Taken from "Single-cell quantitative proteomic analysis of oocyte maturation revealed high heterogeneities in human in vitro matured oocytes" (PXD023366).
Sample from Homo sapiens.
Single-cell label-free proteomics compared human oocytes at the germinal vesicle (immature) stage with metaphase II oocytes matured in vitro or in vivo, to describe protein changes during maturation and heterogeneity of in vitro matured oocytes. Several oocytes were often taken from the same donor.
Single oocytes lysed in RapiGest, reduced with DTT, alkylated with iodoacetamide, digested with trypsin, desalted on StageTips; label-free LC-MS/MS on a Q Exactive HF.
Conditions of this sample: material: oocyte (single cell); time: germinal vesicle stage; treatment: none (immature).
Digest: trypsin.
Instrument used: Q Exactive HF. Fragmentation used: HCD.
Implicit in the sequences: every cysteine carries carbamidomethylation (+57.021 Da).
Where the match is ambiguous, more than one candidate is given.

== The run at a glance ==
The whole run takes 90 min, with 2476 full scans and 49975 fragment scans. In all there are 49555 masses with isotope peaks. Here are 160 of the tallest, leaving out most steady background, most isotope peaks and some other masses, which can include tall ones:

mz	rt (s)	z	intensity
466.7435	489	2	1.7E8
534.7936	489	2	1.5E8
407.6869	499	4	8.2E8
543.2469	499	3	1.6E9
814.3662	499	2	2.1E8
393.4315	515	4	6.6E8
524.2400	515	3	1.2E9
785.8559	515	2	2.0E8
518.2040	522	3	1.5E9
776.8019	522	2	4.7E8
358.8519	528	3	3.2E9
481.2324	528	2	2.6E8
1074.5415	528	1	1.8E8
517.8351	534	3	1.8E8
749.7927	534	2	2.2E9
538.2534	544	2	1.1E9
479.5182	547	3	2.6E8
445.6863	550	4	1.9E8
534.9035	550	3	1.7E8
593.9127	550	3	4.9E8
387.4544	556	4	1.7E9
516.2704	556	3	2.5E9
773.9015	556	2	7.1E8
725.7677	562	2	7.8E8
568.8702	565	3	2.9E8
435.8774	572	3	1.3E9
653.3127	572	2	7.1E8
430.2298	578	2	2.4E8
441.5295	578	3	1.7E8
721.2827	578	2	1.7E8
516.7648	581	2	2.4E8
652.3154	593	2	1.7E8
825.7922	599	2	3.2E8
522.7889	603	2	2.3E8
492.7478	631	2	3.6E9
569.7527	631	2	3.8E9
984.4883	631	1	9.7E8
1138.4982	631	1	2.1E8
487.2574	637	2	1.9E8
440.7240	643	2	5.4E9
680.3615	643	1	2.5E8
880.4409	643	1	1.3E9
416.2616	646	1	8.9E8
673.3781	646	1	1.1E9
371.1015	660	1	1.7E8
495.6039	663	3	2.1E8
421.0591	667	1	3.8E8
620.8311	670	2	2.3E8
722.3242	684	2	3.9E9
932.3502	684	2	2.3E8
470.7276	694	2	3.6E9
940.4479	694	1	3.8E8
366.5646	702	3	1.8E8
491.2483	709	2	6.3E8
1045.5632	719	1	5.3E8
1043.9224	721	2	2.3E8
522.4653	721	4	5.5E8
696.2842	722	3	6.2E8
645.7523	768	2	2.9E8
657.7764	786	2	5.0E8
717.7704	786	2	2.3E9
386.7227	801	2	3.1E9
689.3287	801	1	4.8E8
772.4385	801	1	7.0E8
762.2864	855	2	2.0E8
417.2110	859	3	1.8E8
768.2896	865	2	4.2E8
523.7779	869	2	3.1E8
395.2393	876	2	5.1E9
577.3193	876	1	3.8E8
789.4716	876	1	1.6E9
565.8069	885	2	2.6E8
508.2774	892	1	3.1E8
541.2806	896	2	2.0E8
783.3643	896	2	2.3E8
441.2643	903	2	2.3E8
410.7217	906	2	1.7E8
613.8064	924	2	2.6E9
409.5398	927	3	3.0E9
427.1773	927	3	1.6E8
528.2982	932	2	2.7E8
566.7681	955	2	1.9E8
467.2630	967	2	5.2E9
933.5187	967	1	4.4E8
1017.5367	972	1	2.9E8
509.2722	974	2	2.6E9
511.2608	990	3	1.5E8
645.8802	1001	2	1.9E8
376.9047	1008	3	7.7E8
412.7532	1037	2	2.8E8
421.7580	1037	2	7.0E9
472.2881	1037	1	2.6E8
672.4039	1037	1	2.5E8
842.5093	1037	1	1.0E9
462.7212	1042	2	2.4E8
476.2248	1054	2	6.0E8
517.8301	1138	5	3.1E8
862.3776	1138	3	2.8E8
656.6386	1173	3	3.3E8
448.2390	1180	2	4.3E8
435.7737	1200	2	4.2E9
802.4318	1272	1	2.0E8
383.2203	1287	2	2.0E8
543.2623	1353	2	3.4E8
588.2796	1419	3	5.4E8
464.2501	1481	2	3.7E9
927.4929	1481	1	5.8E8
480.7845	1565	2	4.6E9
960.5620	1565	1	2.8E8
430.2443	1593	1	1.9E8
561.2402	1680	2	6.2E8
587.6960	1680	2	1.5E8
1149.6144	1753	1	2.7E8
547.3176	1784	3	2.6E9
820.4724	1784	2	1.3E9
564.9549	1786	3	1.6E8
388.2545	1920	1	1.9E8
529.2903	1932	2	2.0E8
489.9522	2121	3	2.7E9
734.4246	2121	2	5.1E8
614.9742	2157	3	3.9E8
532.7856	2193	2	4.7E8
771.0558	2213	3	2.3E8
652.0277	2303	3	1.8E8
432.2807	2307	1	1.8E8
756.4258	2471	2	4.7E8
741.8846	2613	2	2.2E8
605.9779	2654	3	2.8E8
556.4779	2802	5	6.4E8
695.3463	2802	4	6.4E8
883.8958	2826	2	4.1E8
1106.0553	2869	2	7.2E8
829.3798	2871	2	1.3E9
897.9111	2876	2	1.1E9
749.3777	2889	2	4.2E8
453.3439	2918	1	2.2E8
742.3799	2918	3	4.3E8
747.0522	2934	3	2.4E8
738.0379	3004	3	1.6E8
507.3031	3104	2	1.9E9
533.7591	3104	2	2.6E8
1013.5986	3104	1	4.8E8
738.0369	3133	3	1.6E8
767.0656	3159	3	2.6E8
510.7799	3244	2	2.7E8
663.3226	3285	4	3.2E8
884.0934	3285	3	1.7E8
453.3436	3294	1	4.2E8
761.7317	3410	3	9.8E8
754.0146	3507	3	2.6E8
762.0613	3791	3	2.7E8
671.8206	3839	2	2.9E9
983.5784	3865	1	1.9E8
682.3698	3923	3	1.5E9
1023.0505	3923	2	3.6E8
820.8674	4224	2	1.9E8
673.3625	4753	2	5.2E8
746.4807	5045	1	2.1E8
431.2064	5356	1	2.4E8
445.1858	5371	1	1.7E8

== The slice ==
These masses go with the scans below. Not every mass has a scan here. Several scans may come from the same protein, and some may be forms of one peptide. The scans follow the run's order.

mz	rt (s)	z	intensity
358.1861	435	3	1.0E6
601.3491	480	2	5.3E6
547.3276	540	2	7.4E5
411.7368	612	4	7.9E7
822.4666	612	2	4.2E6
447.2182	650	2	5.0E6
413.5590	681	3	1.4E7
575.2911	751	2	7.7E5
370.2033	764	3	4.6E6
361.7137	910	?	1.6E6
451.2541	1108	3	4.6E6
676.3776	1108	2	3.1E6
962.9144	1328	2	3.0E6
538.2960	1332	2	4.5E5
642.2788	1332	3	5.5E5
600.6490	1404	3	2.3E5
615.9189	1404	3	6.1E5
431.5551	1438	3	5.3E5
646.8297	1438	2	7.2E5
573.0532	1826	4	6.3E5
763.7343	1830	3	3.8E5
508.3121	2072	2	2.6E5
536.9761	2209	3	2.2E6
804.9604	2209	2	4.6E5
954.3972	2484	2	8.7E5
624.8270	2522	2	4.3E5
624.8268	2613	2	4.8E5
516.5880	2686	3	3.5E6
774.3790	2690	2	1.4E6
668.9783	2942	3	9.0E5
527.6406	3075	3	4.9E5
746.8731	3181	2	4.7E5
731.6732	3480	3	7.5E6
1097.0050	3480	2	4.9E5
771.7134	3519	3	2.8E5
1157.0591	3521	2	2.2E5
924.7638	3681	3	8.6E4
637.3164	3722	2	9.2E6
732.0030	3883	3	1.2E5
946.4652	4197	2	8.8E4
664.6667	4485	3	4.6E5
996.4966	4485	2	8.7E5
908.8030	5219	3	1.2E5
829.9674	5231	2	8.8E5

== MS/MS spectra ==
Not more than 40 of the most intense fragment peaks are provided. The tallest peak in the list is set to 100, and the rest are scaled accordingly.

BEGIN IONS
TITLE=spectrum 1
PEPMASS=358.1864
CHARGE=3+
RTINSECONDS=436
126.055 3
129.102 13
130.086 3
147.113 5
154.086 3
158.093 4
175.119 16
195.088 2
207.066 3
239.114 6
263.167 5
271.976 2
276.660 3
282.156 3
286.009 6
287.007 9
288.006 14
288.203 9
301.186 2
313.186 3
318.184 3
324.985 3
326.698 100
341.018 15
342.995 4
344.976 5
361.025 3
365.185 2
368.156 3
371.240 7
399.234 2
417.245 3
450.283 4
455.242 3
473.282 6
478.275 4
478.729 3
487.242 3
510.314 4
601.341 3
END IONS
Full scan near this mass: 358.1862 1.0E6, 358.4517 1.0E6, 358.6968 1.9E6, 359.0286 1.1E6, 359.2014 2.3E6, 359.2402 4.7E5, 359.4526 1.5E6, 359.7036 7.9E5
Peptide candidates: {"VTHELQAM(ox)K": 0.90}
From: 26S proteasome regulatory subunit 6A (PSMC3, P17980)
Peak identities: {"147.113": "y1", "365.185": "y3", "487.242": "y8(2+)", "129.102": "y1-18", "130.086": "y1-17", "301.186": "y3-64", "455.242": "y8-64(2+)", "478.729": "y8-17(2+)"}

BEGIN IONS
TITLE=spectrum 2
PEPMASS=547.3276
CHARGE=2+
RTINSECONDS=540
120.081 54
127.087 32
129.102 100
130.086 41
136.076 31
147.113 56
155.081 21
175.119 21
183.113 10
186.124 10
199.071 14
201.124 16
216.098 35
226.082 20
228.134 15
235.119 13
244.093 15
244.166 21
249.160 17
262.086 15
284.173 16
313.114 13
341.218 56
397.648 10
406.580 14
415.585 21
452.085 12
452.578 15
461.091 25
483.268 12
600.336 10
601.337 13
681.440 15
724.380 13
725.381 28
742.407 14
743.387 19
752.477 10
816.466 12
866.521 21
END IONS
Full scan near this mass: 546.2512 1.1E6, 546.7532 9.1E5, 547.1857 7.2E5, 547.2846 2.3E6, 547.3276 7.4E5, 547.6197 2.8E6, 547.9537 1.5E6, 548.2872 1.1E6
Peptide candidates: {"LNNAIRPPAK": 0.90}
From: Phosphatidylinositol-3,5-bisphosphate 3-phosphatase MTMR3 (MTMR3, Q13615)
Peak identities: {"147.113": "y1", "681.440": "y6", "752.477": "y7", "866.521": "y8", "228.134": "b2", "129.102": "y1-18", "130.086": "y1-17", "201.124": "y2-17"}

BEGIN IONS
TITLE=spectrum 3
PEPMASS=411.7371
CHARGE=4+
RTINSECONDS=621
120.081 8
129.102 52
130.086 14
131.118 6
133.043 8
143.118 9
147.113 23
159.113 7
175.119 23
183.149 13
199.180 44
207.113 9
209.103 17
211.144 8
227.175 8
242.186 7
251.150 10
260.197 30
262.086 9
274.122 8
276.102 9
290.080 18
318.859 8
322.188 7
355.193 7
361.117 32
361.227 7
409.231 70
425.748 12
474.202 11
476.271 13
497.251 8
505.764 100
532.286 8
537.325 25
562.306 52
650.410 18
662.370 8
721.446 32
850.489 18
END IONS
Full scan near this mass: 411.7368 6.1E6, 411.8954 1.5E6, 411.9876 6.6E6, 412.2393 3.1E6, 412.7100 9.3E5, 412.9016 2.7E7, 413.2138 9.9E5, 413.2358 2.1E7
Peptide candidates: {"AHLHANKPLSVTDLK": 0.90}
From: NACHT, LRR and PYD domains-containing protein 7 (NLRP7, Q8WX94)
Peak identities: {"147.113": "y1", "260.197": "y2", "476.271": "y4", "662.370": "y6", "209.103": "b2", "322.188": "b3", "129.102": "y1-18", "130.086": "y1-17", "242.186": "y2-18"}

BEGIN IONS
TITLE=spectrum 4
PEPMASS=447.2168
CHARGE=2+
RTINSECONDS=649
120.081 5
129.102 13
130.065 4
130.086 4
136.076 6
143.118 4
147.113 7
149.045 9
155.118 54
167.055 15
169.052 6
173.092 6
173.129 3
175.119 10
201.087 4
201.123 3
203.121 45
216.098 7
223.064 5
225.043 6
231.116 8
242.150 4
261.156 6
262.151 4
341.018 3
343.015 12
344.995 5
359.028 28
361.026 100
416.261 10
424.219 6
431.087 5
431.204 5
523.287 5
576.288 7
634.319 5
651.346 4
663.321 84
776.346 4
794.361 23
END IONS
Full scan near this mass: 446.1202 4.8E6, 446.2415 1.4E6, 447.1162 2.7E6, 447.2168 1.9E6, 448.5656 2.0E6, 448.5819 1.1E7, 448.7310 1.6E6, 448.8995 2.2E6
Peptide candidates: {"VMSQWSR": 0.99}
From: Zona pellucida sperm-binding protein 3 (ZP3, P21754)
Peak identities: {"175.119": "y1", "262.151": "y2", "576.288": "y4", "663.321": "y5", "794.361": "y6", "231.116": "b2", "431.204": "y3-17", "776.346": "y6-18", "203.121": "a2"}

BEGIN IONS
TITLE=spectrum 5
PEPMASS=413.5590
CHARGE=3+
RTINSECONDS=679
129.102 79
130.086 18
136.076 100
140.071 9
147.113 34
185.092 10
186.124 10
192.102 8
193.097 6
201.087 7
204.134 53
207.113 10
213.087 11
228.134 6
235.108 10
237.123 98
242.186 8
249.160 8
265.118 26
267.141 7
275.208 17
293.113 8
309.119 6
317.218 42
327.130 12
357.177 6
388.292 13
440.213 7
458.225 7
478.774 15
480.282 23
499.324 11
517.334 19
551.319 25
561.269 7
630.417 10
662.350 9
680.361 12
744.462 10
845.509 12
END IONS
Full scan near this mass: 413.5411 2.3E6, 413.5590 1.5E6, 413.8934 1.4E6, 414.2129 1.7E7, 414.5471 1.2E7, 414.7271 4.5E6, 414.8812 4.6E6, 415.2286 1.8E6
Peptide candidates: {"TYETNLEIKK": 0.99}
From: NACHT, LRR and PYD domains-containing protein 7 (NLRP7, Q8WX94)
Peak identities: {"147.113": "y1", "275.208": "y2", "388.292": "y3", "517.334": "y4", "630.417": "y5", "744.462": "y6", "845.509": "y7", "265.118": "b2", "129.102": "y1-18", "130.086": "y1-17", "499.324": "y4-18", "478.774": "y8-18(2+)", "237.123": "a2", "228.134": "NL internal", "242.186": "IK internal", "293.113": "YE internal", "357.177": "NLE internal", "458.225": "ETNL internal", "136.076": "immonium Y"}

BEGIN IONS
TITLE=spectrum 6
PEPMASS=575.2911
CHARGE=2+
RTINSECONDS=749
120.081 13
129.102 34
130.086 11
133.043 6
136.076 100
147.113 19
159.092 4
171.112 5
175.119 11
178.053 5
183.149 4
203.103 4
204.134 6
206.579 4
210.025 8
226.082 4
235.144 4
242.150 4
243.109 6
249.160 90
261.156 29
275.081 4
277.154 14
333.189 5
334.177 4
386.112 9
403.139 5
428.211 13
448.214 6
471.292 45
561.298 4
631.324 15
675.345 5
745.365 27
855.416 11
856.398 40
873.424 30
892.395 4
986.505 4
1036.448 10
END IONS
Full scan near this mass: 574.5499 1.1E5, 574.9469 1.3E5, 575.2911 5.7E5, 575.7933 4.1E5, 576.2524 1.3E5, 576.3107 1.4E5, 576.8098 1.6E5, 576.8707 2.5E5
Peptide candidates: {"YIQNCPLGGK": 0.99}
From: Oxytocin-neurophysin 1 (OXT, P01178)
Peak identities: {"147.113": "y1", "204.134": "y2", "261.156": "y3", "471.292": "y5", "631.324": "y6", "745.365": "y7", "873.424": "y8", "986.505": "y9", "277.154": "b2", "129.102": "y1-18", "130.086": "y1-17", "856.398": "y8-17", "249.160": "a2", "171.112": "LG internal", "242.150": "IQ internal", "243.109": "QN internal", "275.081": "NC internal", "403.139": "QNC internal", "133.043": "immonium C(cam)", "136.076": "immonium Y"}

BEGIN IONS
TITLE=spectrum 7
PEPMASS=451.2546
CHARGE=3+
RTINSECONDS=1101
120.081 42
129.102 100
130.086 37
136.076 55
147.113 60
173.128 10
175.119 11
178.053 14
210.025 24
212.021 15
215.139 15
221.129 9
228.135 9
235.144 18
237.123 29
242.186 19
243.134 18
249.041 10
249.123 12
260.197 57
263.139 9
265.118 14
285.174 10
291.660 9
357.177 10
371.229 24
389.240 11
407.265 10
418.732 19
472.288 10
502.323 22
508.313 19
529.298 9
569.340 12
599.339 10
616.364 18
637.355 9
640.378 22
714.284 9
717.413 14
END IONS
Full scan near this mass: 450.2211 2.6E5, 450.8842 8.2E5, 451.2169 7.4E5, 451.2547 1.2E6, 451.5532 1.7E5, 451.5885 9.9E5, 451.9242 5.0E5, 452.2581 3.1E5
Peptide candidates: {"LKTYETNLEIK": 0.99}
From: NACHT, LRR and PYD domains-containing protein 7 (NLRP7, Q8WX94)
Peak identities: {"147.113": "y1", "260.197": "y2", "389.240": "y3", "502.323": "y4", "616.364": "y5", "717.413": "y6", "242.186": "b2", "129.102": "y1-18", "130.086": "y1-17", "371.229": "y3-18", "599.339": "y5-17", "357.177": "NLE internal", "136.076": "immonium Y"}

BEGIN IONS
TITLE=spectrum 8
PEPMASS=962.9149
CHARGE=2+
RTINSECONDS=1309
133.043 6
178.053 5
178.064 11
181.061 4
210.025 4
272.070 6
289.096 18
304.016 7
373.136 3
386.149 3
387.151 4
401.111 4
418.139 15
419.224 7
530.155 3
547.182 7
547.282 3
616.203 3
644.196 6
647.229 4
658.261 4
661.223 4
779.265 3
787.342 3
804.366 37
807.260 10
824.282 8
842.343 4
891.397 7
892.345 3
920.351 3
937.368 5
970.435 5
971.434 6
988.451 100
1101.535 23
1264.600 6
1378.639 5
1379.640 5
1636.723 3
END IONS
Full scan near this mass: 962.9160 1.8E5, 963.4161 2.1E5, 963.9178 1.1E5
Peptide candidates: {"CQEENYLPSPCQSGQK": 0.99}
From: Oxytocin-neurophysin 1 (OXT, P01178) (or a close relative)
Peak identities: {"419.224": "y4", "547.282": "y5", "804.366": "y7", "891.397": "y8", "988.451": "y9", "1101.535": "y10", "1264.600": "y11", "1378.639": "y12", "1636.723": "y14", "289.096": "b2", "418.139": "b3", "547.182": "b4", "661.223": "b5", "824.282": "b6", "937.368": "b7", "787.342": "y7-17", "970.435": "y9-18", "272.070": "b2-17", "401.111": "b3-17", "530.155": "b4-17", "644.196": "b5-17", "807.260": "b6-17", "920.351": "b7-17", "133.043": "a1", "373.136": "EEN internal", "386.149": "PCQ internal", "387.151": "QEE internal", "658.261": "PCQSGQ internal", "971.434": "y9-18 13C", "1379.640": "y12 13C"}

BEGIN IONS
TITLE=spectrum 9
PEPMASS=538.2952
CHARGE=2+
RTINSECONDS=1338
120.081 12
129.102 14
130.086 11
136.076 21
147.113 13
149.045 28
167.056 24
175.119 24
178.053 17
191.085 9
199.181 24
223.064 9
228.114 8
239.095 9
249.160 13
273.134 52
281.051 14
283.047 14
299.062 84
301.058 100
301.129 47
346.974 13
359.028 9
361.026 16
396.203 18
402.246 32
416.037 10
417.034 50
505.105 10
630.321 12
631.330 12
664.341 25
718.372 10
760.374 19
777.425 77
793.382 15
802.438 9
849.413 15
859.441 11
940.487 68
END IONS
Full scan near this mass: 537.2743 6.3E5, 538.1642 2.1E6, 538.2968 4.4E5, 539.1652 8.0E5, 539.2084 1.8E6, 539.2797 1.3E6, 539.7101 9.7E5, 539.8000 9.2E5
Peptide candidates: {"IIMGASGDLAK": 0.85}
From: Glucose-6-phosphate 1-dehydrogenase (G6PD, P11413)
Peak identities: {"147.113": "y1", "718.372": "y8", "849.413": "y9", "630.321": "b7", "129.102": "y1-18", "130.086": "y1-17", "199.181": "a2"}

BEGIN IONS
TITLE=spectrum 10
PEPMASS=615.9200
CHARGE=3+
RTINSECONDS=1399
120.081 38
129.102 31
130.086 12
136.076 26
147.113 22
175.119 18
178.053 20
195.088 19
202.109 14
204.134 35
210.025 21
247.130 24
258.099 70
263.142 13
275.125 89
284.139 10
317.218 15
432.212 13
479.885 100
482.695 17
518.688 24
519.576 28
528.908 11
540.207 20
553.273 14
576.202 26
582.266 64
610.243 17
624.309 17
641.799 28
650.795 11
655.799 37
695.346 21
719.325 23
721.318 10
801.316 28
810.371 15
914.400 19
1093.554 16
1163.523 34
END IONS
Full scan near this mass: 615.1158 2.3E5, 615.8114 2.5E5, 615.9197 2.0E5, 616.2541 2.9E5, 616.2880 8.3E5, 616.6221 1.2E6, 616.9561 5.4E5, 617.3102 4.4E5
Peptide candidates: {"NSYVAGQYDDAASYQR and a potassium ion in place of a proton (+37.956 Da), position not fixed by the fragments": 0.40}
From: Glucose-6-phosphate 1-dehydrogenase (G6PD, P11413), if the peptide is right
Peak identities: {"175.119": "y1", "553.273": "y4", "624.309": "y5", "695.346": "y6", "810.371": "y7", "610.243": "precursor-17(3+)", "136.076": "immonium Y"}

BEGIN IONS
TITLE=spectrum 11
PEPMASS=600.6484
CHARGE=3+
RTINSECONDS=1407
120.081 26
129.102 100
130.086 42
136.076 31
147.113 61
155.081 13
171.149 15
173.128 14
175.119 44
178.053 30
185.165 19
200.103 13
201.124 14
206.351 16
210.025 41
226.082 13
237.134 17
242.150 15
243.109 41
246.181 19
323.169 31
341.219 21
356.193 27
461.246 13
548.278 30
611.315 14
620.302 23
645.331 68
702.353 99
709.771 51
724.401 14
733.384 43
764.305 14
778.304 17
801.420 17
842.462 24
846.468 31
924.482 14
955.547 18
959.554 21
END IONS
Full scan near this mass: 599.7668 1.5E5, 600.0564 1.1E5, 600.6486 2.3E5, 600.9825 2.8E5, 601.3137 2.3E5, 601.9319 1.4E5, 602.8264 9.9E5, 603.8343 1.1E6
Peptide candidates: {"IGPQQSISTSVGPSASQR": 0.90}
From: Ras-related protein Rab-2B (RAB2B, Q8WUD1)
Peak identities: {"175.119": "y1", "461.246": "y4", "548.278": "y5", "645.331": "y6", "323.169": "y6(2+)", "702.353": "y7", "801.420": "y8", "611.315": "b6", "724.401": "b7"}

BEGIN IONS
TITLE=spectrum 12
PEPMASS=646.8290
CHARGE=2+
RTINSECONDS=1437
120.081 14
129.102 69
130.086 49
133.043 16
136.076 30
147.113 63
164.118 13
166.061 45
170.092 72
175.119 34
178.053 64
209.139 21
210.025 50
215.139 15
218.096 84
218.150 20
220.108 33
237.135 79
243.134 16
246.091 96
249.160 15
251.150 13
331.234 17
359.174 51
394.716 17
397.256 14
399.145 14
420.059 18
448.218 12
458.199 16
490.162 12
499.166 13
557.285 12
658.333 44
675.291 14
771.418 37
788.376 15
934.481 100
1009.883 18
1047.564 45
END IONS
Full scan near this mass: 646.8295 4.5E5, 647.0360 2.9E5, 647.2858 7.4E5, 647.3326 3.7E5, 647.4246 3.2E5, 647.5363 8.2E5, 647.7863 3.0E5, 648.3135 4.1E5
Peptide candidates: {"NMIYITCHLK": 0.99}
From: Zona pellucida sperm-binding protein 3 (ZP3, P21754) (or a close relative)
Peak identities: {"147.113": "y1", "397.256": "y3", "557.285": "y4", "658.333": "y5", "771.418": "y6", "934.481": "y7", "1047.564": "y8", "246.091": "b2", "359.174": "b3", "129.102": "y1-18", "130.086": "y1-17", "218.096": "a2", "215.139": "IT internal", "251.150": "HL internal", "399.145": "TCH internal", "133.043": "immonium C(cam)", "136.076": "immonium Y"}

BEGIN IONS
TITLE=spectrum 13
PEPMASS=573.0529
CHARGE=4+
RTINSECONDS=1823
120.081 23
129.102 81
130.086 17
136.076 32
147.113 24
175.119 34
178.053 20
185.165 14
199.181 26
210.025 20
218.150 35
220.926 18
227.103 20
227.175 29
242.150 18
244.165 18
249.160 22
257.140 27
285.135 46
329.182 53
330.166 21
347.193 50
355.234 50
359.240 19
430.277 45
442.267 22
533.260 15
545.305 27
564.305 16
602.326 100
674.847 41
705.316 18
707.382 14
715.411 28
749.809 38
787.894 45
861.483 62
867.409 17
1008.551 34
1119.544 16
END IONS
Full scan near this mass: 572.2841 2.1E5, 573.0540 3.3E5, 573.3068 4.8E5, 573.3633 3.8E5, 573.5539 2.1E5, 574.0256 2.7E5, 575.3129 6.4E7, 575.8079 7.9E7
Peptide candidates: {"KTPEASAIGLHQDPELGDAALR": 0.90}
From: Phosphatidylinositol-3,5-bisphosphate 3-phosphatase MTMR3 (MTMR3, Q13615)
Peak identities: {"175.119": "y1", "359.240": "y3", "430.277": "y4", "545.305": "y5", "602.326": "y6", "715.411": "y7", "674.847": "b13(2+)", "787.894": "b15(2+)", "242.150": "AIG internal", "329.182": "SAIG internal", "355.234": "AIGL internal"}

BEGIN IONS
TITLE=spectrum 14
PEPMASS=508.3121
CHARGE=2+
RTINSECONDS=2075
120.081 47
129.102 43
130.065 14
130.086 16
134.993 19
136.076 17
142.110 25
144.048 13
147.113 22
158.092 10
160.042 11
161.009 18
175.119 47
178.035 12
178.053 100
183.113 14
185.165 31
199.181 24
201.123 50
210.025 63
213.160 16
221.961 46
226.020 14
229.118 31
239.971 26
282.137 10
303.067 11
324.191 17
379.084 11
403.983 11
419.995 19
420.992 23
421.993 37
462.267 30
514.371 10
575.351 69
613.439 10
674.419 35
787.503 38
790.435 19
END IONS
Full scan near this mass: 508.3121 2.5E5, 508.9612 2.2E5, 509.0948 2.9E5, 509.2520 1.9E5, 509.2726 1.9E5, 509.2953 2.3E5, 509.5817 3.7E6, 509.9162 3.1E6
Peptide candidates: {"EVLVLTSVR": 0.99}
From: Phosducin-like protein (PDCL, Q13371)
Peak identities: {"175.119": "y1", "462.267": "y4", "575.351": "y5", "674.419": "y6", "787.503": "y7", "229.118": "b2", "158.092": "y1-17", "324.191": "b3-18", "201.123": "a2"}

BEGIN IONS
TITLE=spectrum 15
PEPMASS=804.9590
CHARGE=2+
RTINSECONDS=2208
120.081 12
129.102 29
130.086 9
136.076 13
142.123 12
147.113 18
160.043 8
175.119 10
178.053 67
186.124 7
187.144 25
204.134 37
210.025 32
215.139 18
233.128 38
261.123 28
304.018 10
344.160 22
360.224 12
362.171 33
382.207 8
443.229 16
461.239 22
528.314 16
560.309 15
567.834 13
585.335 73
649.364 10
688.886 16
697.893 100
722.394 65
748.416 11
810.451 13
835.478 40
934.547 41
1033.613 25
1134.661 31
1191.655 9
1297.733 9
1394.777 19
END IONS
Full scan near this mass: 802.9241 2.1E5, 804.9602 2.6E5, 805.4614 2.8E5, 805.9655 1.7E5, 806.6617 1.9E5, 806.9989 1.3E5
Peptide candidates: {"LTPYTVVLHGPAGVGK": 0.99}
From: NACHT, LRR and PYD domains-containing protein 7 (NLRP7, Q8WX94)
Peak identities: {"147.113": "y1", "204.134": "y2", "360.224": "y4", "528.314": "y6", "585.335": "y7", "722.394": "y8", "835.478": "y9", "934.547": "y10", "1033.613": "y11", "1134.661": "y12", "567.834": "y12(2+)", "1297.733": "y13", "649.364": "y13(2+)", "1394.777": "y14", "697.893": "y14(2+)", "748.416": "y15(2+)", "215.139": "b2", "129.102": "y1-18", "130.086": "y1-17", "186.124": "y2-18", "688.886": "y14-18(2+)", "187.144": "a2", "233.128": "PY-28 internal", "261.123": "PY internal", "344.160": "TPY-18 internal", "362.171": "TPY internal", "382.207": "PAGVG internal", "461.239": "PYTV internal", "560.309": "PYTVV internal", "136.076": "immonium Y"}

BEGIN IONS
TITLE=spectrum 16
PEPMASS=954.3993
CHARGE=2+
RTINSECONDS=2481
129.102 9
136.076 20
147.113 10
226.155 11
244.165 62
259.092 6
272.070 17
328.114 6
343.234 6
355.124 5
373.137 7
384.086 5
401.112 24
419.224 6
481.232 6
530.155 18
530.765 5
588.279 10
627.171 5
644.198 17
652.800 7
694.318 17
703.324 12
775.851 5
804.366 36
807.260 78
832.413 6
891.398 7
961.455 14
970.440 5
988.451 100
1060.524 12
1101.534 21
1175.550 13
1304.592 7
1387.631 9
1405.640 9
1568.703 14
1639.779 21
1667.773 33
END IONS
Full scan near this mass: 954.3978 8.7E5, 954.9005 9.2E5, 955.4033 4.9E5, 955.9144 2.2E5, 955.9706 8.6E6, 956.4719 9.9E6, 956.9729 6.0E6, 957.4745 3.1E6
Against scan 8, the neutral mass is about 17.03 Da lighter. The peaks in common include scan 8's y4, y7, y8, y9 and y10. Moved by the same mass: that scan's b2 to 272.070, b3 to 401.112, b4 to 530.155, b5 to 644.198, b6 to 807.260.
Peptide candidates: {"CQ(-nh3)EENYLPSPCQSGQK": 0.75}
From: Oxytocin-neurophysin 1 (OXT, P01178) (or a close relative), if the peptide is right
Peak identities: {"147.113": "y1", "419.224": "y4", "804.366": "y7", "891.398": "y8", "988.451": "y9", "1101.534": "y10", "272.070": "b2", "401.112": "b3", "530.155": "b4", "644.198": "b5", "807.260": "b6", "129.102": "y1-18", "970.440": "y9-18", "384.086": "b3-17", "627.171": "b5-17", "259.092": "EE internal", "355.124": "EEN-18 internal", "373.137": "EEN internal", "136.076": "immonium Y"}

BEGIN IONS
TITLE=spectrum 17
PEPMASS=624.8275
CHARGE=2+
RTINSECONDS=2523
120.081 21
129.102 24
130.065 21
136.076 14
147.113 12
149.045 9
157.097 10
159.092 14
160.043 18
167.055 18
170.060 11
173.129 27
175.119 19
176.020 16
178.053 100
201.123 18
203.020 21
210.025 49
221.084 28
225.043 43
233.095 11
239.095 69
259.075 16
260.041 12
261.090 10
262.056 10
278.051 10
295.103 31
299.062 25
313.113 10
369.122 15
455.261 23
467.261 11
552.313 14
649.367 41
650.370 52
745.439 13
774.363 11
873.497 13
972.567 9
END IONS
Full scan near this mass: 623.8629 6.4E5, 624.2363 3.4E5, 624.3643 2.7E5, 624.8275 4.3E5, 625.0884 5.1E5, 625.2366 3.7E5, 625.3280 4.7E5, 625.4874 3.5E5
Peptide candidates: {"EM(ox)VQNLMVLR": 0.90}
From: Glucose-6-phosphate 1-dehydrogenase (G6PD, P11413)
Peak identities: {"175.119": "y1", "745.439": "y6", "873.497": "y7", "972.567": "y8", "259.075": "b2-18"}

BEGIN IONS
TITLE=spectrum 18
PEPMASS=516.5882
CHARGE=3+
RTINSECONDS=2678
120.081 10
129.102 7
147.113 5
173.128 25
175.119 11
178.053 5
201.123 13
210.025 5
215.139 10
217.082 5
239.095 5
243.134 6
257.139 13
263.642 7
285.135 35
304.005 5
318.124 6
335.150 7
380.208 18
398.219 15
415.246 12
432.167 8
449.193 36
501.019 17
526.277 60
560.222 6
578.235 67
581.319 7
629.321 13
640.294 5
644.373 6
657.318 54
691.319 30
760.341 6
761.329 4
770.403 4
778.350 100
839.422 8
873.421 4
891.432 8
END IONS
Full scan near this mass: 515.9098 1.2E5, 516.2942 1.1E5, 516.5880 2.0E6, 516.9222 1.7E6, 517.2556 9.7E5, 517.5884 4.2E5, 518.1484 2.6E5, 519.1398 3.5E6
Peptide candidates: {"HFLQMLSLENCR": 0.99}
From: NACHT, LRR and PYD domains-containing protein 7 (NLRP7, Q8WX94)
Peak identities: {"175.119": "y1", "335.150": "y2", "449.193": "y3", "578.235": "y4", "691.319": "y5", "778.350": "y6", "891.432": "y7", "285.135": "b2", "398.219": "b3", "526.277": "b4", "263.642": "b4(2+)", "657.318": "b5", "770.403": "b6", "318.124": "y2-17", "432.167": "y3-17", "560.222": "y4-18", "760.341": "y6-18", "761.329": "y6-17", "873.421": "y7-18", "380.208": "b3-18", "640.294": "b5-17", "839.422": "b7-18", "257.139": "a2", "629.321": "a5", "173.128": "LS-28 internal", "201.123": "LS internal", "215.139": "LE-28 internal", "243.134": "LE internal", "120.081": "immonium F"}

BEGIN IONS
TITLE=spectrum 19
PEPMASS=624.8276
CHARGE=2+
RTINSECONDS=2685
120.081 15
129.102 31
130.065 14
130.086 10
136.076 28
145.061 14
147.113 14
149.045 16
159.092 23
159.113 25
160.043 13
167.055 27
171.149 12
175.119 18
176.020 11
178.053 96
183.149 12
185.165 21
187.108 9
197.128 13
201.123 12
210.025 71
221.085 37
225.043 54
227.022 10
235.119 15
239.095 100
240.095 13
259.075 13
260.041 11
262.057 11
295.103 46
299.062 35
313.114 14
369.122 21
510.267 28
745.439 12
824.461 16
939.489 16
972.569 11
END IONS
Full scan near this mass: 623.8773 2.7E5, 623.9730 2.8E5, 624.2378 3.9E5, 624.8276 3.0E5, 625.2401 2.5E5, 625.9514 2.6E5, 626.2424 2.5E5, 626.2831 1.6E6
The same precursor as scan 17, but 3 min later. Recurring here: scan 17's y1, y6 and y8.
Peptide candidates: {"EM(ox)VQNLMVLR": 0.90}
From: Glucose-6-phosphate 1-dehydrogenase (G6PD, P11413)
Peak identities: {"175.119": "y1", "745.439": "y6", "972.569": "y8", "259.075": "b2-18"}

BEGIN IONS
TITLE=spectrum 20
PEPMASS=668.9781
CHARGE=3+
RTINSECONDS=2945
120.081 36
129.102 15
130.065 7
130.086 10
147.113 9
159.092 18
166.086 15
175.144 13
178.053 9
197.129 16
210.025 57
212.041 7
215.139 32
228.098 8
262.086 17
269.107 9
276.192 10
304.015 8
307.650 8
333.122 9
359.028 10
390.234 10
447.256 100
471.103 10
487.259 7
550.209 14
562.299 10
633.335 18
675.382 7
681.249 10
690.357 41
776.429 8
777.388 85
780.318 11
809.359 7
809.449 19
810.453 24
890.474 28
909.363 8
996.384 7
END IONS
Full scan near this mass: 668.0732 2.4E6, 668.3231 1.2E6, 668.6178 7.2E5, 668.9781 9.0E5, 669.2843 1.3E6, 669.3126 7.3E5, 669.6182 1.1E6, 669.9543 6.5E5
Peptide candidates: {"EISIHLTNTSEVMHCSF": 0.90}
From: NACHT, LRR and PYD domains-containing protein 7 (NLRP7, Q8WX94)
Peak identities: {"166.086": "y1", "550.209": "y4", "681.249": "y5", "780.318": "y6", "909.363": "y7", "996.384": "y8", "562.299": "b5-18", "675.382": "b6-18", "776.429": "b7-18", "890.474": "b8-18", "215.139": "a2", "120.081": "immonium F"}

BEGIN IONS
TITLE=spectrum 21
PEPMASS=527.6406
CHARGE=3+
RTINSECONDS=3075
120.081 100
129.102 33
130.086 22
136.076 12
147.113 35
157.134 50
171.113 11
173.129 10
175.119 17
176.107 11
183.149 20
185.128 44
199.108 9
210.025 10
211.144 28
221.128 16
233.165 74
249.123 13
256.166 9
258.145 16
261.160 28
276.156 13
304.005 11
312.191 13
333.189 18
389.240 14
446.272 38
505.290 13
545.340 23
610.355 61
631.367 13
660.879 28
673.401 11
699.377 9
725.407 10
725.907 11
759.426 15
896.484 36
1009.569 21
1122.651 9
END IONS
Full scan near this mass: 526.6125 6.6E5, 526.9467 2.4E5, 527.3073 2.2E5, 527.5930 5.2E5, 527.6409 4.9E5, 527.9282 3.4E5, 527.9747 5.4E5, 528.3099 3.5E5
Peptide candidates: {"IFTPLLHQIELEK": 0.99}
From: Glucose-6-phosphate 1-dehydrogenase (G6PD, P11413)
Peak identities: {"147.113": "y1", "276.156": "y2", "389.240": "y3", "631.367": "y5", "759.426": "y6", "896.484": "y7", "1009.569": "y8", "505.290": "y8(2+)", "1122.651": "y9", "610.355": "y10(2+)", "660.879": "y11(2+)", "261.160": "b2", "129.102": "y1-18", "130.086": "y1-17", "258.145": "y2-18", "725.407": "y12-18(2+)", "725.907": "y12-17(2+)", "233.165": "a2", "171.113": "TP-28 internal", "183.149": "PL-28 internal", "199.108": "TP internal", "211.144": "PL internal", "221.128": "FT-28 internal", "249.123": "FT internal", "312.191": "TPL internal", "120.081": "immonium F"}

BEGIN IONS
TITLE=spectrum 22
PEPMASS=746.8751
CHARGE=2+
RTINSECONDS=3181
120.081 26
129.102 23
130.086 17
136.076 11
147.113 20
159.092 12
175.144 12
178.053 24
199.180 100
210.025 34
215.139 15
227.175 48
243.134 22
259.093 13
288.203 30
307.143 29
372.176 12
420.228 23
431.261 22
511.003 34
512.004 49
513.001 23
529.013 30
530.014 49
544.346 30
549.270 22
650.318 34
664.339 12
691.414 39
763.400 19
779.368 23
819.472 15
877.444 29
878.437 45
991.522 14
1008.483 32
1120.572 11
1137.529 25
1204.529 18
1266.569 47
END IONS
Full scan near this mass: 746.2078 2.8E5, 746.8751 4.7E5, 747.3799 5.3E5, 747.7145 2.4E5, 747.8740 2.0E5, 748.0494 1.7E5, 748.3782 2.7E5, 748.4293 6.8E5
Peptide candidates: {"ILEEMNLTELCK": 0.99}
From: NACHT, LRR and PYD domains-containing protein 7 (NLRP7, Q8WX94)
Peak identities: {"147.113": "y1", "307.143": "y2", "420.228": "y3", "549.270": "y4", "650.318": "y5", "763.400": "y6", "877.444": "y7", "1008.483": "y8", "1137.529": "y9", "1266.569": "y10", "227.175": "b2", "129.102": "y1-18", "130.086": "y1-17", "199.180": "a2", "215.139": "LT internal", "243.134": "LE internal", "259.093": "EE internal", "372.176": "LEE internal"}

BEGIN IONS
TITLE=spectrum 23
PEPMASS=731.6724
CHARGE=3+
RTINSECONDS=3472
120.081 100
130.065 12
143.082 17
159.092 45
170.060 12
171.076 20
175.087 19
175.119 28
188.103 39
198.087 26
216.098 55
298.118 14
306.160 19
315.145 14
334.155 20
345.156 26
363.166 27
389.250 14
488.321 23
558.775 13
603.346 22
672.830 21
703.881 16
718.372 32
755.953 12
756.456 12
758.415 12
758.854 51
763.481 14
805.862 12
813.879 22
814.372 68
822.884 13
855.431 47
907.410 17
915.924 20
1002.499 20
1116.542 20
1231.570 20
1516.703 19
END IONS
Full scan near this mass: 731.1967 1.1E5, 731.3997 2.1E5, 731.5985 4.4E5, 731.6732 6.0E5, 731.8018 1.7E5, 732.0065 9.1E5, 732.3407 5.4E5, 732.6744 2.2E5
Peptide candidates: {"NTFWQGDIDNFHDDVTLR": 0.99}
From: NACHT, LRR and PYD domains-containing protein 7 (NLRP7, Q8WX94)
Peak identities: {"175.119": "y1", "389.250": "y3", "488.321": "y4", "603.346": "y5", "718.372": "y6", "855.431": "y7", "1002.499": "y8", "1116.542": "y9", "558.775": "y9(2+)", "1231.570": "y10", "672.830": "y11(2+)", "1516.703": "y13", "758.854": "y13(2+)", "822.884": "y14(2+)", "915.924": "y15(2+)", "216.098": "b2", "363.166": "b3", "813.879": "y14-18(2+)", "814.372": "y14-17(2+)", "907.410": "y15-17(2+)", "198.087": "b2-18", "345.156": "b3-18", "188.103": "a2", "306.160": "FW-28 internal", "315.145": "WQ internal", "334.155": "FW internal", "120.081": "immonium F", "159.092": "immonium W"}

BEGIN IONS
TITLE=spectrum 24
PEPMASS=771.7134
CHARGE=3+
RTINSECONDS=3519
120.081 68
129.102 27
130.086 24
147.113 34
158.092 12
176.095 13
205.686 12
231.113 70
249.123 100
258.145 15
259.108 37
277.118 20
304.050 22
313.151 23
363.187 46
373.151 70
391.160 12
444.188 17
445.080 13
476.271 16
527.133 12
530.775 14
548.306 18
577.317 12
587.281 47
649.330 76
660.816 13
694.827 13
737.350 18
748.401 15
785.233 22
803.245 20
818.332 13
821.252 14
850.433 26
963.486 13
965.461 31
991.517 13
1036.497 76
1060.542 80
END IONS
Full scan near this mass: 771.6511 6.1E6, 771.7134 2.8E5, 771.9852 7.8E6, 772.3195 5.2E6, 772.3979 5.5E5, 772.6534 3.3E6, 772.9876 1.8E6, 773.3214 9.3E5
Peptide candidates: {"VGYGTSQSCSLLPSQVPFETR": 0.60}
From: Phosphatidylinositol-3,5-bisphosphate 3-phosphatase MTMR3 (MTMR3, Q13615), if the peptide is right
Peak identities: {"649.330": "y5", "748.401": "y6", "963.486": "y8", "1060.542": "y9", "530.775": "y9(2+)", "158.092": "y1-17", "129.102": "a2", "313.151": "PSQ internal", "120.081": "immonium F"}

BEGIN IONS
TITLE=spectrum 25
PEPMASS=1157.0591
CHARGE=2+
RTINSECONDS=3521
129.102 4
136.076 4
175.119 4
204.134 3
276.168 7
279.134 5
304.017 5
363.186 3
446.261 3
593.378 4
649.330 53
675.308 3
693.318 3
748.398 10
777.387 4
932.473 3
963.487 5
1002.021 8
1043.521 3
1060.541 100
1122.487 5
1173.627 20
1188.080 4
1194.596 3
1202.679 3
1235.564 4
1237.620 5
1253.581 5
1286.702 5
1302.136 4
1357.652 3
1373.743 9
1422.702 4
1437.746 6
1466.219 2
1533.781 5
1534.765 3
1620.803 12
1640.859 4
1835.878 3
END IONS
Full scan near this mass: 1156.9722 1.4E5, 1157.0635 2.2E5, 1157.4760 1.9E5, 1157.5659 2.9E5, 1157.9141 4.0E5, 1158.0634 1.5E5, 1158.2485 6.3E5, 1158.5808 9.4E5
Peptide candidates: {"VGYGTSQSCSLLPSQVPFETR": 0.99}
From: Phosphatidylinositol-3,5-bisphosphate 3-phosphatase MTMR3 (MTMR3, Q13615)
Peak identities: {"175.119": "y1", "276.168": "y2", "649.330": "y5", "748.398": "y6", "963.487": "y8", "1060.541": "y9", "1173.627": "y10", "1286.702": "y11", "1373.743": "y12", "1533.781": "y13", "1620.803": "y14", "1835.878": "y16", "693.318": "b7", "1253.581": "b12", "1043.521": "y9-17", "675.308": "b7-18", "1122.487": "b11-18", "1235.564": "b12-18", "129.102": "a2", "136.076": "immonium Y"}

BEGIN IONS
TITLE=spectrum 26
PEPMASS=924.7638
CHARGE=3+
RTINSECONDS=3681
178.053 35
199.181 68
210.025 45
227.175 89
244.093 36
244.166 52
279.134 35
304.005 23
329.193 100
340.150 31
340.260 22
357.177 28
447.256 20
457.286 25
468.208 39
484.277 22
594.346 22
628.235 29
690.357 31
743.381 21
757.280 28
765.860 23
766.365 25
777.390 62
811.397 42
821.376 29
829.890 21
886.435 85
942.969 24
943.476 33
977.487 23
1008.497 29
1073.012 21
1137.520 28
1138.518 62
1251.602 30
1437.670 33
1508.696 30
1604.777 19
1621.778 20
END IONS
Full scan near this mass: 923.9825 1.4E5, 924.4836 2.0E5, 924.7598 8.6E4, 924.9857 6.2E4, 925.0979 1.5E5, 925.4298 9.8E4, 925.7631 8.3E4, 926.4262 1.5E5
Peptide candidates: {"(pyro)-QLDQCEMILQASEYEDLEHKPGR": 0.99}
From: 5'-deoxynucleotidase HDDC2 (HDDC2, Q7Z4H3)
Peak identities: {"329.193": "y3", "457.286": "y4", "594.346": "y5", "765.860": "y13(2+)", "829.890": "y14(2+)", "886.435": "y15(2+)", "942.969": "y16(2+)", "1008.497": "y17(2+)", "1073.012": "y18(2+)", "340.150": "b3", "468.208": "b4", "628.235": "b5", "757.280": "b6", "821.376": "y14-17(2+)", "357.177": "LDQ internal", "766.365": "y13(2+) 13C", "943.476": "y16(2+) 13C"}

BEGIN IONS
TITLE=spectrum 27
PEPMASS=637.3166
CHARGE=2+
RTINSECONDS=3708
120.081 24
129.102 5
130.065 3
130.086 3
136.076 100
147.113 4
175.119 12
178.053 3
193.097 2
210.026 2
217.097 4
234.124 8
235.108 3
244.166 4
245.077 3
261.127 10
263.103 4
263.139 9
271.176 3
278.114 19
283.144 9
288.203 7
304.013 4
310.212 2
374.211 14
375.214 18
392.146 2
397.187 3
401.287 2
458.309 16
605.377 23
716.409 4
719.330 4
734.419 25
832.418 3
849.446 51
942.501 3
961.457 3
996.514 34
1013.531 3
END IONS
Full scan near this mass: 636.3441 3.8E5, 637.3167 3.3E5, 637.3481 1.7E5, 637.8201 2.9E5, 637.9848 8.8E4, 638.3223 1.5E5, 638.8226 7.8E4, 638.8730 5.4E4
Peptide candidates: {"GGYFDEFGIIR": 0.99}
From: Glucose-6-phosphate 1-dehydrogenase (G6PD, P11413)
Peak identities: {"175.119": "y1", "288.203": "y2", "401.287": "y3", "458.309": "y4", "605.377": "y5", "734.419": "y6", "849.446": "y7", "996.514": "y8", "278.114": "b3", "271.176": "y2-17", "716.409": "y6-18", "832.418": "y7-17", "235.108": "FD-28 internal", "245.077": "DE internal", "263.103": "FD internal", "392.146": "FDE internal", "120.081": "immonium F", "136.076": "immonium Y"}

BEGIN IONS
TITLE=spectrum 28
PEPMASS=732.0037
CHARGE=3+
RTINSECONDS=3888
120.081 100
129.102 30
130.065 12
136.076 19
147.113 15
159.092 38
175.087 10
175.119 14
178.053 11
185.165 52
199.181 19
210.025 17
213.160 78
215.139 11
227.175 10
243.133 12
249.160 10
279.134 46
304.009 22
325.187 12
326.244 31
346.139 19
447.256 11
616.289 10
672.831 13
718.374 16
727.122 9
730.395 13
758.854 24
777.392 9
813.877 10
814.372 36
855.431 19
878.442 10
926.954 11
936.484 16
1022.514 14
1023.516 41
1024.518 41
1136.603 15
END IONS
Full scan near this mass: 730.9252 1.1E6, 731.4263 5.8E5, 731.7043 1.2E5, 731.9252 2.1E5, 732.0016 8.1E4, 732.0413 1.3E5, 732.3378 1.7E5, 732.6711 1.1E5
Relative to scan 23, the neutral mass is about 0.99 Da heavier. The peaks in common include that scan's y1, y6, y7, y11(2+) and y13(2+).
Peptide candidates: {"N(deam)TFWQGDIDNFHDDVTLR": 0.70, "NTFWQGDIDNFHDDVTLR picked at isotope +1": 0.15}
A deamidated peptide is hard to tell from a heavier isotope of the unmodified one.
From: NACHT, LRR and PYD domains-containing protein 7 (NLRP7, Q8WX94)
Peak identities for the first candidate: {"175.119": "y1", "718.374": "y6", "855.431": "y7", "616.289": "y10(2+)", "672.831": "y11(2+)", "758.854": "y13(2+)", "813.877": "y14-18(2+)", "814.372": "y14-17(2+)", "346.139": "b3-18", "120.081": "immonium F", "159.092": "immonium W"}

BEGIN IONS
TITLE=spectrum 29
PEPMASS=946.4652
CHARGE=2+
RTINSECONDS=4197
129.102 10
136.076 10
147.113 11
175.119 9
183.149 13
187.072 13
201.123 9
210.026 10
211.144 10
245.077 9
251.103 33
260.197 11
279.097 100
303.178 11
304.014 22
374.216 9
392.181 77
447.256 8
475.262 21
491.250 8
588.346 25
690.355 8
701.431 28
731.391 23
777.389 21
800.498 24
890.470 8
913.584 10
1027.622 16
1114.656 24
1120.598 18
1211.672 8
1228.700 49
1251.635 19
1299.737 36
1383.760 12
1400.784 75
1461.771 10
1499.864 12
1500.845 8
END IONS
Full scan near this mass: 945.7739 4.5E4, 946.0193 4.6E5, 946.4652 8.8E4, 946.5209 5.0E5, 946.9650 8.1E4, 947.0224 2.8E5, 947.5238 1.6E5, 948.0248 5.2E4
Peptide candidates: {"ADEDPIMGFHQMFLLK": 0.90}
From: Nuclear transport factor 2 (NUTF2, P61970)
Peak identities: {"147.113": "y1", "260.197": "y2", "1120.598": "y9", "1251.635": "y10", "1461.771": "y12", "731.391": "y12(2+)", "187.072": "b2", "129.102": "y1-18"}

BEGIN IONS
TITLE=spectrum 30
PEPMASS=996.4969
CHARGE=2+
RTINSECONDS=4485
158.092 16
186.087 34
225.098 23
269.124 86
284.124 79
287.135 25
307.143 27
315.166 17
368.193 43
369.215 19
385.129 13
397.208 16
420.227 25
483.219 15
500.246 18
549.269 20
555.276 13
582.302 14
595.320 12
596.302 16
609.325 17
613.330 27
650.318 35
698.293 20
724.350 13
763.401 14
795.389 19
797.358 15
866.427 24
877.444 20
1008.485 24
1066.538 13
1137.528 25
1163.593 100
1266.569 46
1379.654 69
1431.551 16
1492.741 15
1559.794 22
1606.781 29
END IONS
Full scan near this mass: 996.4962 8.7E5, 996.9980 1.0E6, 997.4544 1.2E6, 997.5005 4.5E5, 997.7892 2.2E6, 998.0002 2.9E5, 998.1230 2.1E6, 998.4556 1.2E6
Against scan 22, this peptide measures about 499.24 Da heavier. The peaks in common include that scan's y3, y4, y5, y6, y7, y8, y9 and y10.
Peptide candidates: {"NATVNILEEMNLTELCK": 0.99}
From: NACHT, LRR and PYD domains-containing protein 7 (NLRP7, Q8WX94)
Peak identities: {"307.143": "y2", "420.227": "y3", "549.269": "y4", "650.318": "y5", "763.401": "y6", "877.444": "y7", "1008.485": "y8", "1137.528": "y9", "1266.569": "y10", "1379.654": "y11", "1492.741": "y12", "1606.781": "y13", "186.087": "b2", "287.135": "b3", "500.246": "b5", "613.330": "b6", "269.124": "b3-18", "368.193": "b4-18", "483.219": "b5-17", "595.320": "b6-18", "596.302": "b6-17", "158.092": "a2", "315.166": "TVN internal"}
Likely interfering peptide: SHCIAEVENDEM(ox)PADLPSLAADFVESK [z=3] - b2 225.098, b3 385.129, y5 609.325, b6 698.293, y6 724.350, y7 795.389, b7 797.358, y8 866.427, y10 1066.538, y11 1163.593, b12 1431.551, y15 1559.794

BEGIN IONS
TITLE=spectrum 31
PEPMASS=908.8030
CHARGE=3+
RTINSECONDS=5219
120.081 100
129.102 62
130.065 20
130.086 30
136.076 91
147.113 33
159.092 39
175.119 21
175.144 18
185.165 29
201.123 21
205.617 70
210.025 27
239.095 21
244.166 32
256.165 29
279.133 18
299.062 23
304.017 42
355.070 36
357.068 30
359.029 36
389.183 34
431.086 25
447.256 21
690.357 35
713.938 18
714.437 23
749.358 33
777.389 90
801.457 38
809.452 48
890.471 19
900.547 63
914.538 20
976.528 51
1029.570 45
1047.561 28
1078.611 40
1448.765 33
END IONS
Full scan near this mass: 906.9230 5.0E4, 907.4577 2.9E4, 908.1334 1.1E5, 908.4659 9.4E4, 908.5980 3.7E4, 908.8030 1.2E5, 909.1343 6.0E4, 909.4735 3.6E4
Peptide candidates: {"YLSEALQEACSLTNLDLSINQIAR picked at isotope +2": 0.60}
From: NACHT, LRR and PYD domains-containing protein 7 (NLRP7, Q8WX94), if the peptide is right
Peak identities: {"175.119": "y1", "714.437": "y6", "801.457": "y7", "914.538": "y8", "1029.570": "y9", "136.076": "immonium Y"}

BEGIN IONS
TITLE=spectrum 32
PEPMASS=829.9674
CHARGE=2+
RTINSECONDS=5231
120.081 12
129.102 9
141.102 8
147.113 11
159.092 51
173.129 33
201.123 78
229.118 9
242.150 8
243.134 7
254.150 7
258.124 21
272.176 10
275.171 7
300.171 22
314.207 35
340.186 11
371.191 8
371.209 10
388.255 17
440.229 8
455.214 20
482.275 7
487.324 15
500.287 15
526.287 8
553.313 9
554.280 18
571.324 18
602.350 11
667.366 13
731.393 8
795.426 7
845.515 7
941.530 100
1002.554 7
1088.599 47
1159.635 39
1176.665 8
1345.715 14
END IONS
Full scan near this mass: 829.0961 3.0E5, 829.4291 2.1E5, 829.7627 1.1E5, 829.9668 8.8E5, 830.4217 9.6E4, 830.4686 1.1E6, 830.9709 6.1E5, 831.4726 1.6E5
Peptide candidates: {"SLLWAFPLEDVLQK": 0.90}
From: NACHT, LRR and PYD domains-containing protein 7 (NLRP7, Q8WX94)
Peak identities: {"147.113": "y1", "275.171": "y2", "388.255": "y3", "487.324": "y4", "602.350": "y5", "731.393": "y6", "941.530": "y8", "1088.599": "y9", "1159.635": "y10", "1345.715": "y11", "201.123": "b2", "314.207": "b3", "500.287": "b4", "571.324": "b5", "129.102": "y1-18", "482.275": "b4-18", "553.313": "b5-18", "173.129": "a2", "242.150": "LQ internal", "243.134": "LE internal", "258.124": "WA internal", "272.176": "LW-28 internal", "300.171": "LW internal", "340.186": "PLE internal", "371.209": "LWA internal", "455.214": "PLED internal", "554.280": "PLEDV internal", "667.366": "PLEDVL internal", "120.081": "immonium F", "159.092": "immonium W"}

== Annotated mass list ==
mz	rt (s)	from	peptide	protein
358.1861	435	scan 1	VTHELQAM(ox)K	PSMC3
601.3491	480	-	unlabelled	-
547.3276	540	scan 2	LNNAIRPPAK	MTMR3
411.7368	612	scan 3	AHLHANKPLSVTDLK	NLRP7
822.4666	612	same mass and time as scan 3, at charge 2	AHLHANKPLSVTDLK	NLRP7
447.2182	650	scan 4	VMSQWSR	ZP3
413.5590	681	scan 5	TYETNLEIKK	NLRP7
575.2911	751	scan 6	YIQNCPLGGK	OXT
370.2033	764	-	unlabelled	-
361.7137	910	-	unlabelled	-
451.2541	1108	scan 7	LKTYETNLEIK	NLRP7
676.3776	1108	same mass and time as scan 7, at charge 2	LKTYETNLEIK	NLRP7
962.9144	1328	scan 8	CQEENYLPSPCQSGQK	OXT (or a close relative)
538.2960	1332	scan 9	IIMGASGDLAK	G6PD
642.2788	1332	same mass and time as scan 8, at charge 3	CQEENYLPSPCQSGQK	OXT (or a close relative)
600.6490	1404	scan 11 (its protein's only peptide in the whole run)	IGPQQSISTSVGPSASQR	RAB2B (rests on one peptide)
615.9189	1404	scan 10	NSYVAGQYDDAASYQR and a potassium ion in place of a proton (+37.956 Da), position not fixed by the fragments (only a guess)	G6PD, if the peptide is right
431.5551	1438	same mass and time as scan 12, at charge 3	NMIYITCHLK	ZP3 (or a close relative)
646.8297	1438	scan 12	NMIYITCHLK	ZP3 (or a close relative)
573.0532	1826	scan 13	KTPEASAIGLHQDPELGDAALR	MTMR3
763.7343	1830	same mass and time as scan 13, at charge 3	KTPEASAIGLHQDPELGDAALR	MTMR3
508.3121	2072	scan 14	EVLVLTSVR	PDCL
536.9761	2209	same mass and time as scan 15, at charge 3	LTPYTVVLHGPAGVGK	NLRP7
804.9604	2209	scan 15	LTPYTVVLHGPAGVGK	NLRP7
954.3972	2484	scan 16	CQ(-nh3)EENYLPSPCQSGQK (uncertain)	OXT (or a close relative), if the peptide is right
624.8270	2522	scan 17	EM(ox)VQNLMVLR	G6PD
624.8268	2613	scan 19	EM(ox)VQNLMVLR	G6PD
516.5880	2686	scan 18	HFLQMLSLENCR	NLRP7
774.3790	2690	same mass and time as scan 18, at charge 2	HFLQMLSLENCR	NLRP7
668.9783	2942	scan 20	EISIHLTNTSEVMHCSF	NLRP7
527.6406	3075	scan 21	IFTPLLHQIELEK	G6PD
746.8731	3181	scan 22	ILEEMNLTELCK	NLRP7
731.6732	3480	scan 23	NTFWQGDIDNFHDDVTLR	NLRP7
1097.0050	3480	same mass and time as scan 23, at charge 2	NTFWQGDIDNFHDDVTLR	NLRP7
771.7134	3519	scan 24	VGYGTSQSCSLLPSQVPFETR (uncertain)	MTMR3, if the peptide is right
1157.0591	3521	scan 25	VGYGTSQSCSLLPSQVPFETR	MTMR3
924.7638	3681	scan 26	(pyro)-QLDQCEMILQASEYEDLEHKPGR	HDDC2
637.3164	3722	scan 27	GGYFDEFGIIR	G6PD
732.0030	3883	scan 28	N(deam)TFWQGDIDNFHDDVTLR (uncertain)	NLRP7
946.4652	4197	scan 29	ADEDPIMGFHQMFLLK	NUTF2
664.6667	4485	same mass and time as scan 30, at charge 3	NATVNILEEMNLTELCK	NLRP7
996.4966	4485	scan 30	NATVNILEEMNLTELCK	NLRP7
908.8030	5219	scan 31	YLSEALQEACSLTNLDLSINQIAR picked at isotope +2 (uncertain)	NLRP7, if the peptide is right
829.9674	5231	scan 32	SLLWAFPLEDVLQK	NLRP7

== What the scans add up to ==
- Scans 2, 13 and 25: 3 peptides of Phosphatidylinositol-3,5-bisphosphate 3-phosphatase MTMR3 (MTMR3, Q13615). These scans cover residues 114-123, 730-751 and 818-838 of its 1198 residues. Scan 24 may belong here too.
- Scans 3, 5, 7, 15, 18, 20, 22, 23, 28, 30 and 32: 10 peptides of NACHT, LRR and PYD domains-containing protein 7 (NLRP7, Q8WX94). These scans cover residues 27-40, 69-85, 136-153, 169-184, 555-569, 593-609, 818-829 and 938-949 of its 980 residues. Scan 31 may belong here too.
- Scans 4 and 12: 2 peptides of Zona pellucida sperm-binding protein 3 (ZP3, P21754). These scans cover residues 276-285 and 339-345 of its 424 residues. 1 of the peptides could also come from a close relative.
- Scans 6 and 8: 2 peptides of Oxytocin-neurophysin 1 (OXT, P01178). These scans cover residues 21-30 and 75-90 of its 125 residues. 1 of the peptides could also come from a close relative. Scan 16 may belong here too.
- Scans 9, 17, 19, 21 and 27: 4 peptides of Glucose-6-phosphate 1-dehydrogenase (G6PD, P11413). These scans cover residues 35-45, 206-215, 247-257 and 464-476 of its 515 residues. Scan 10 may belong here too.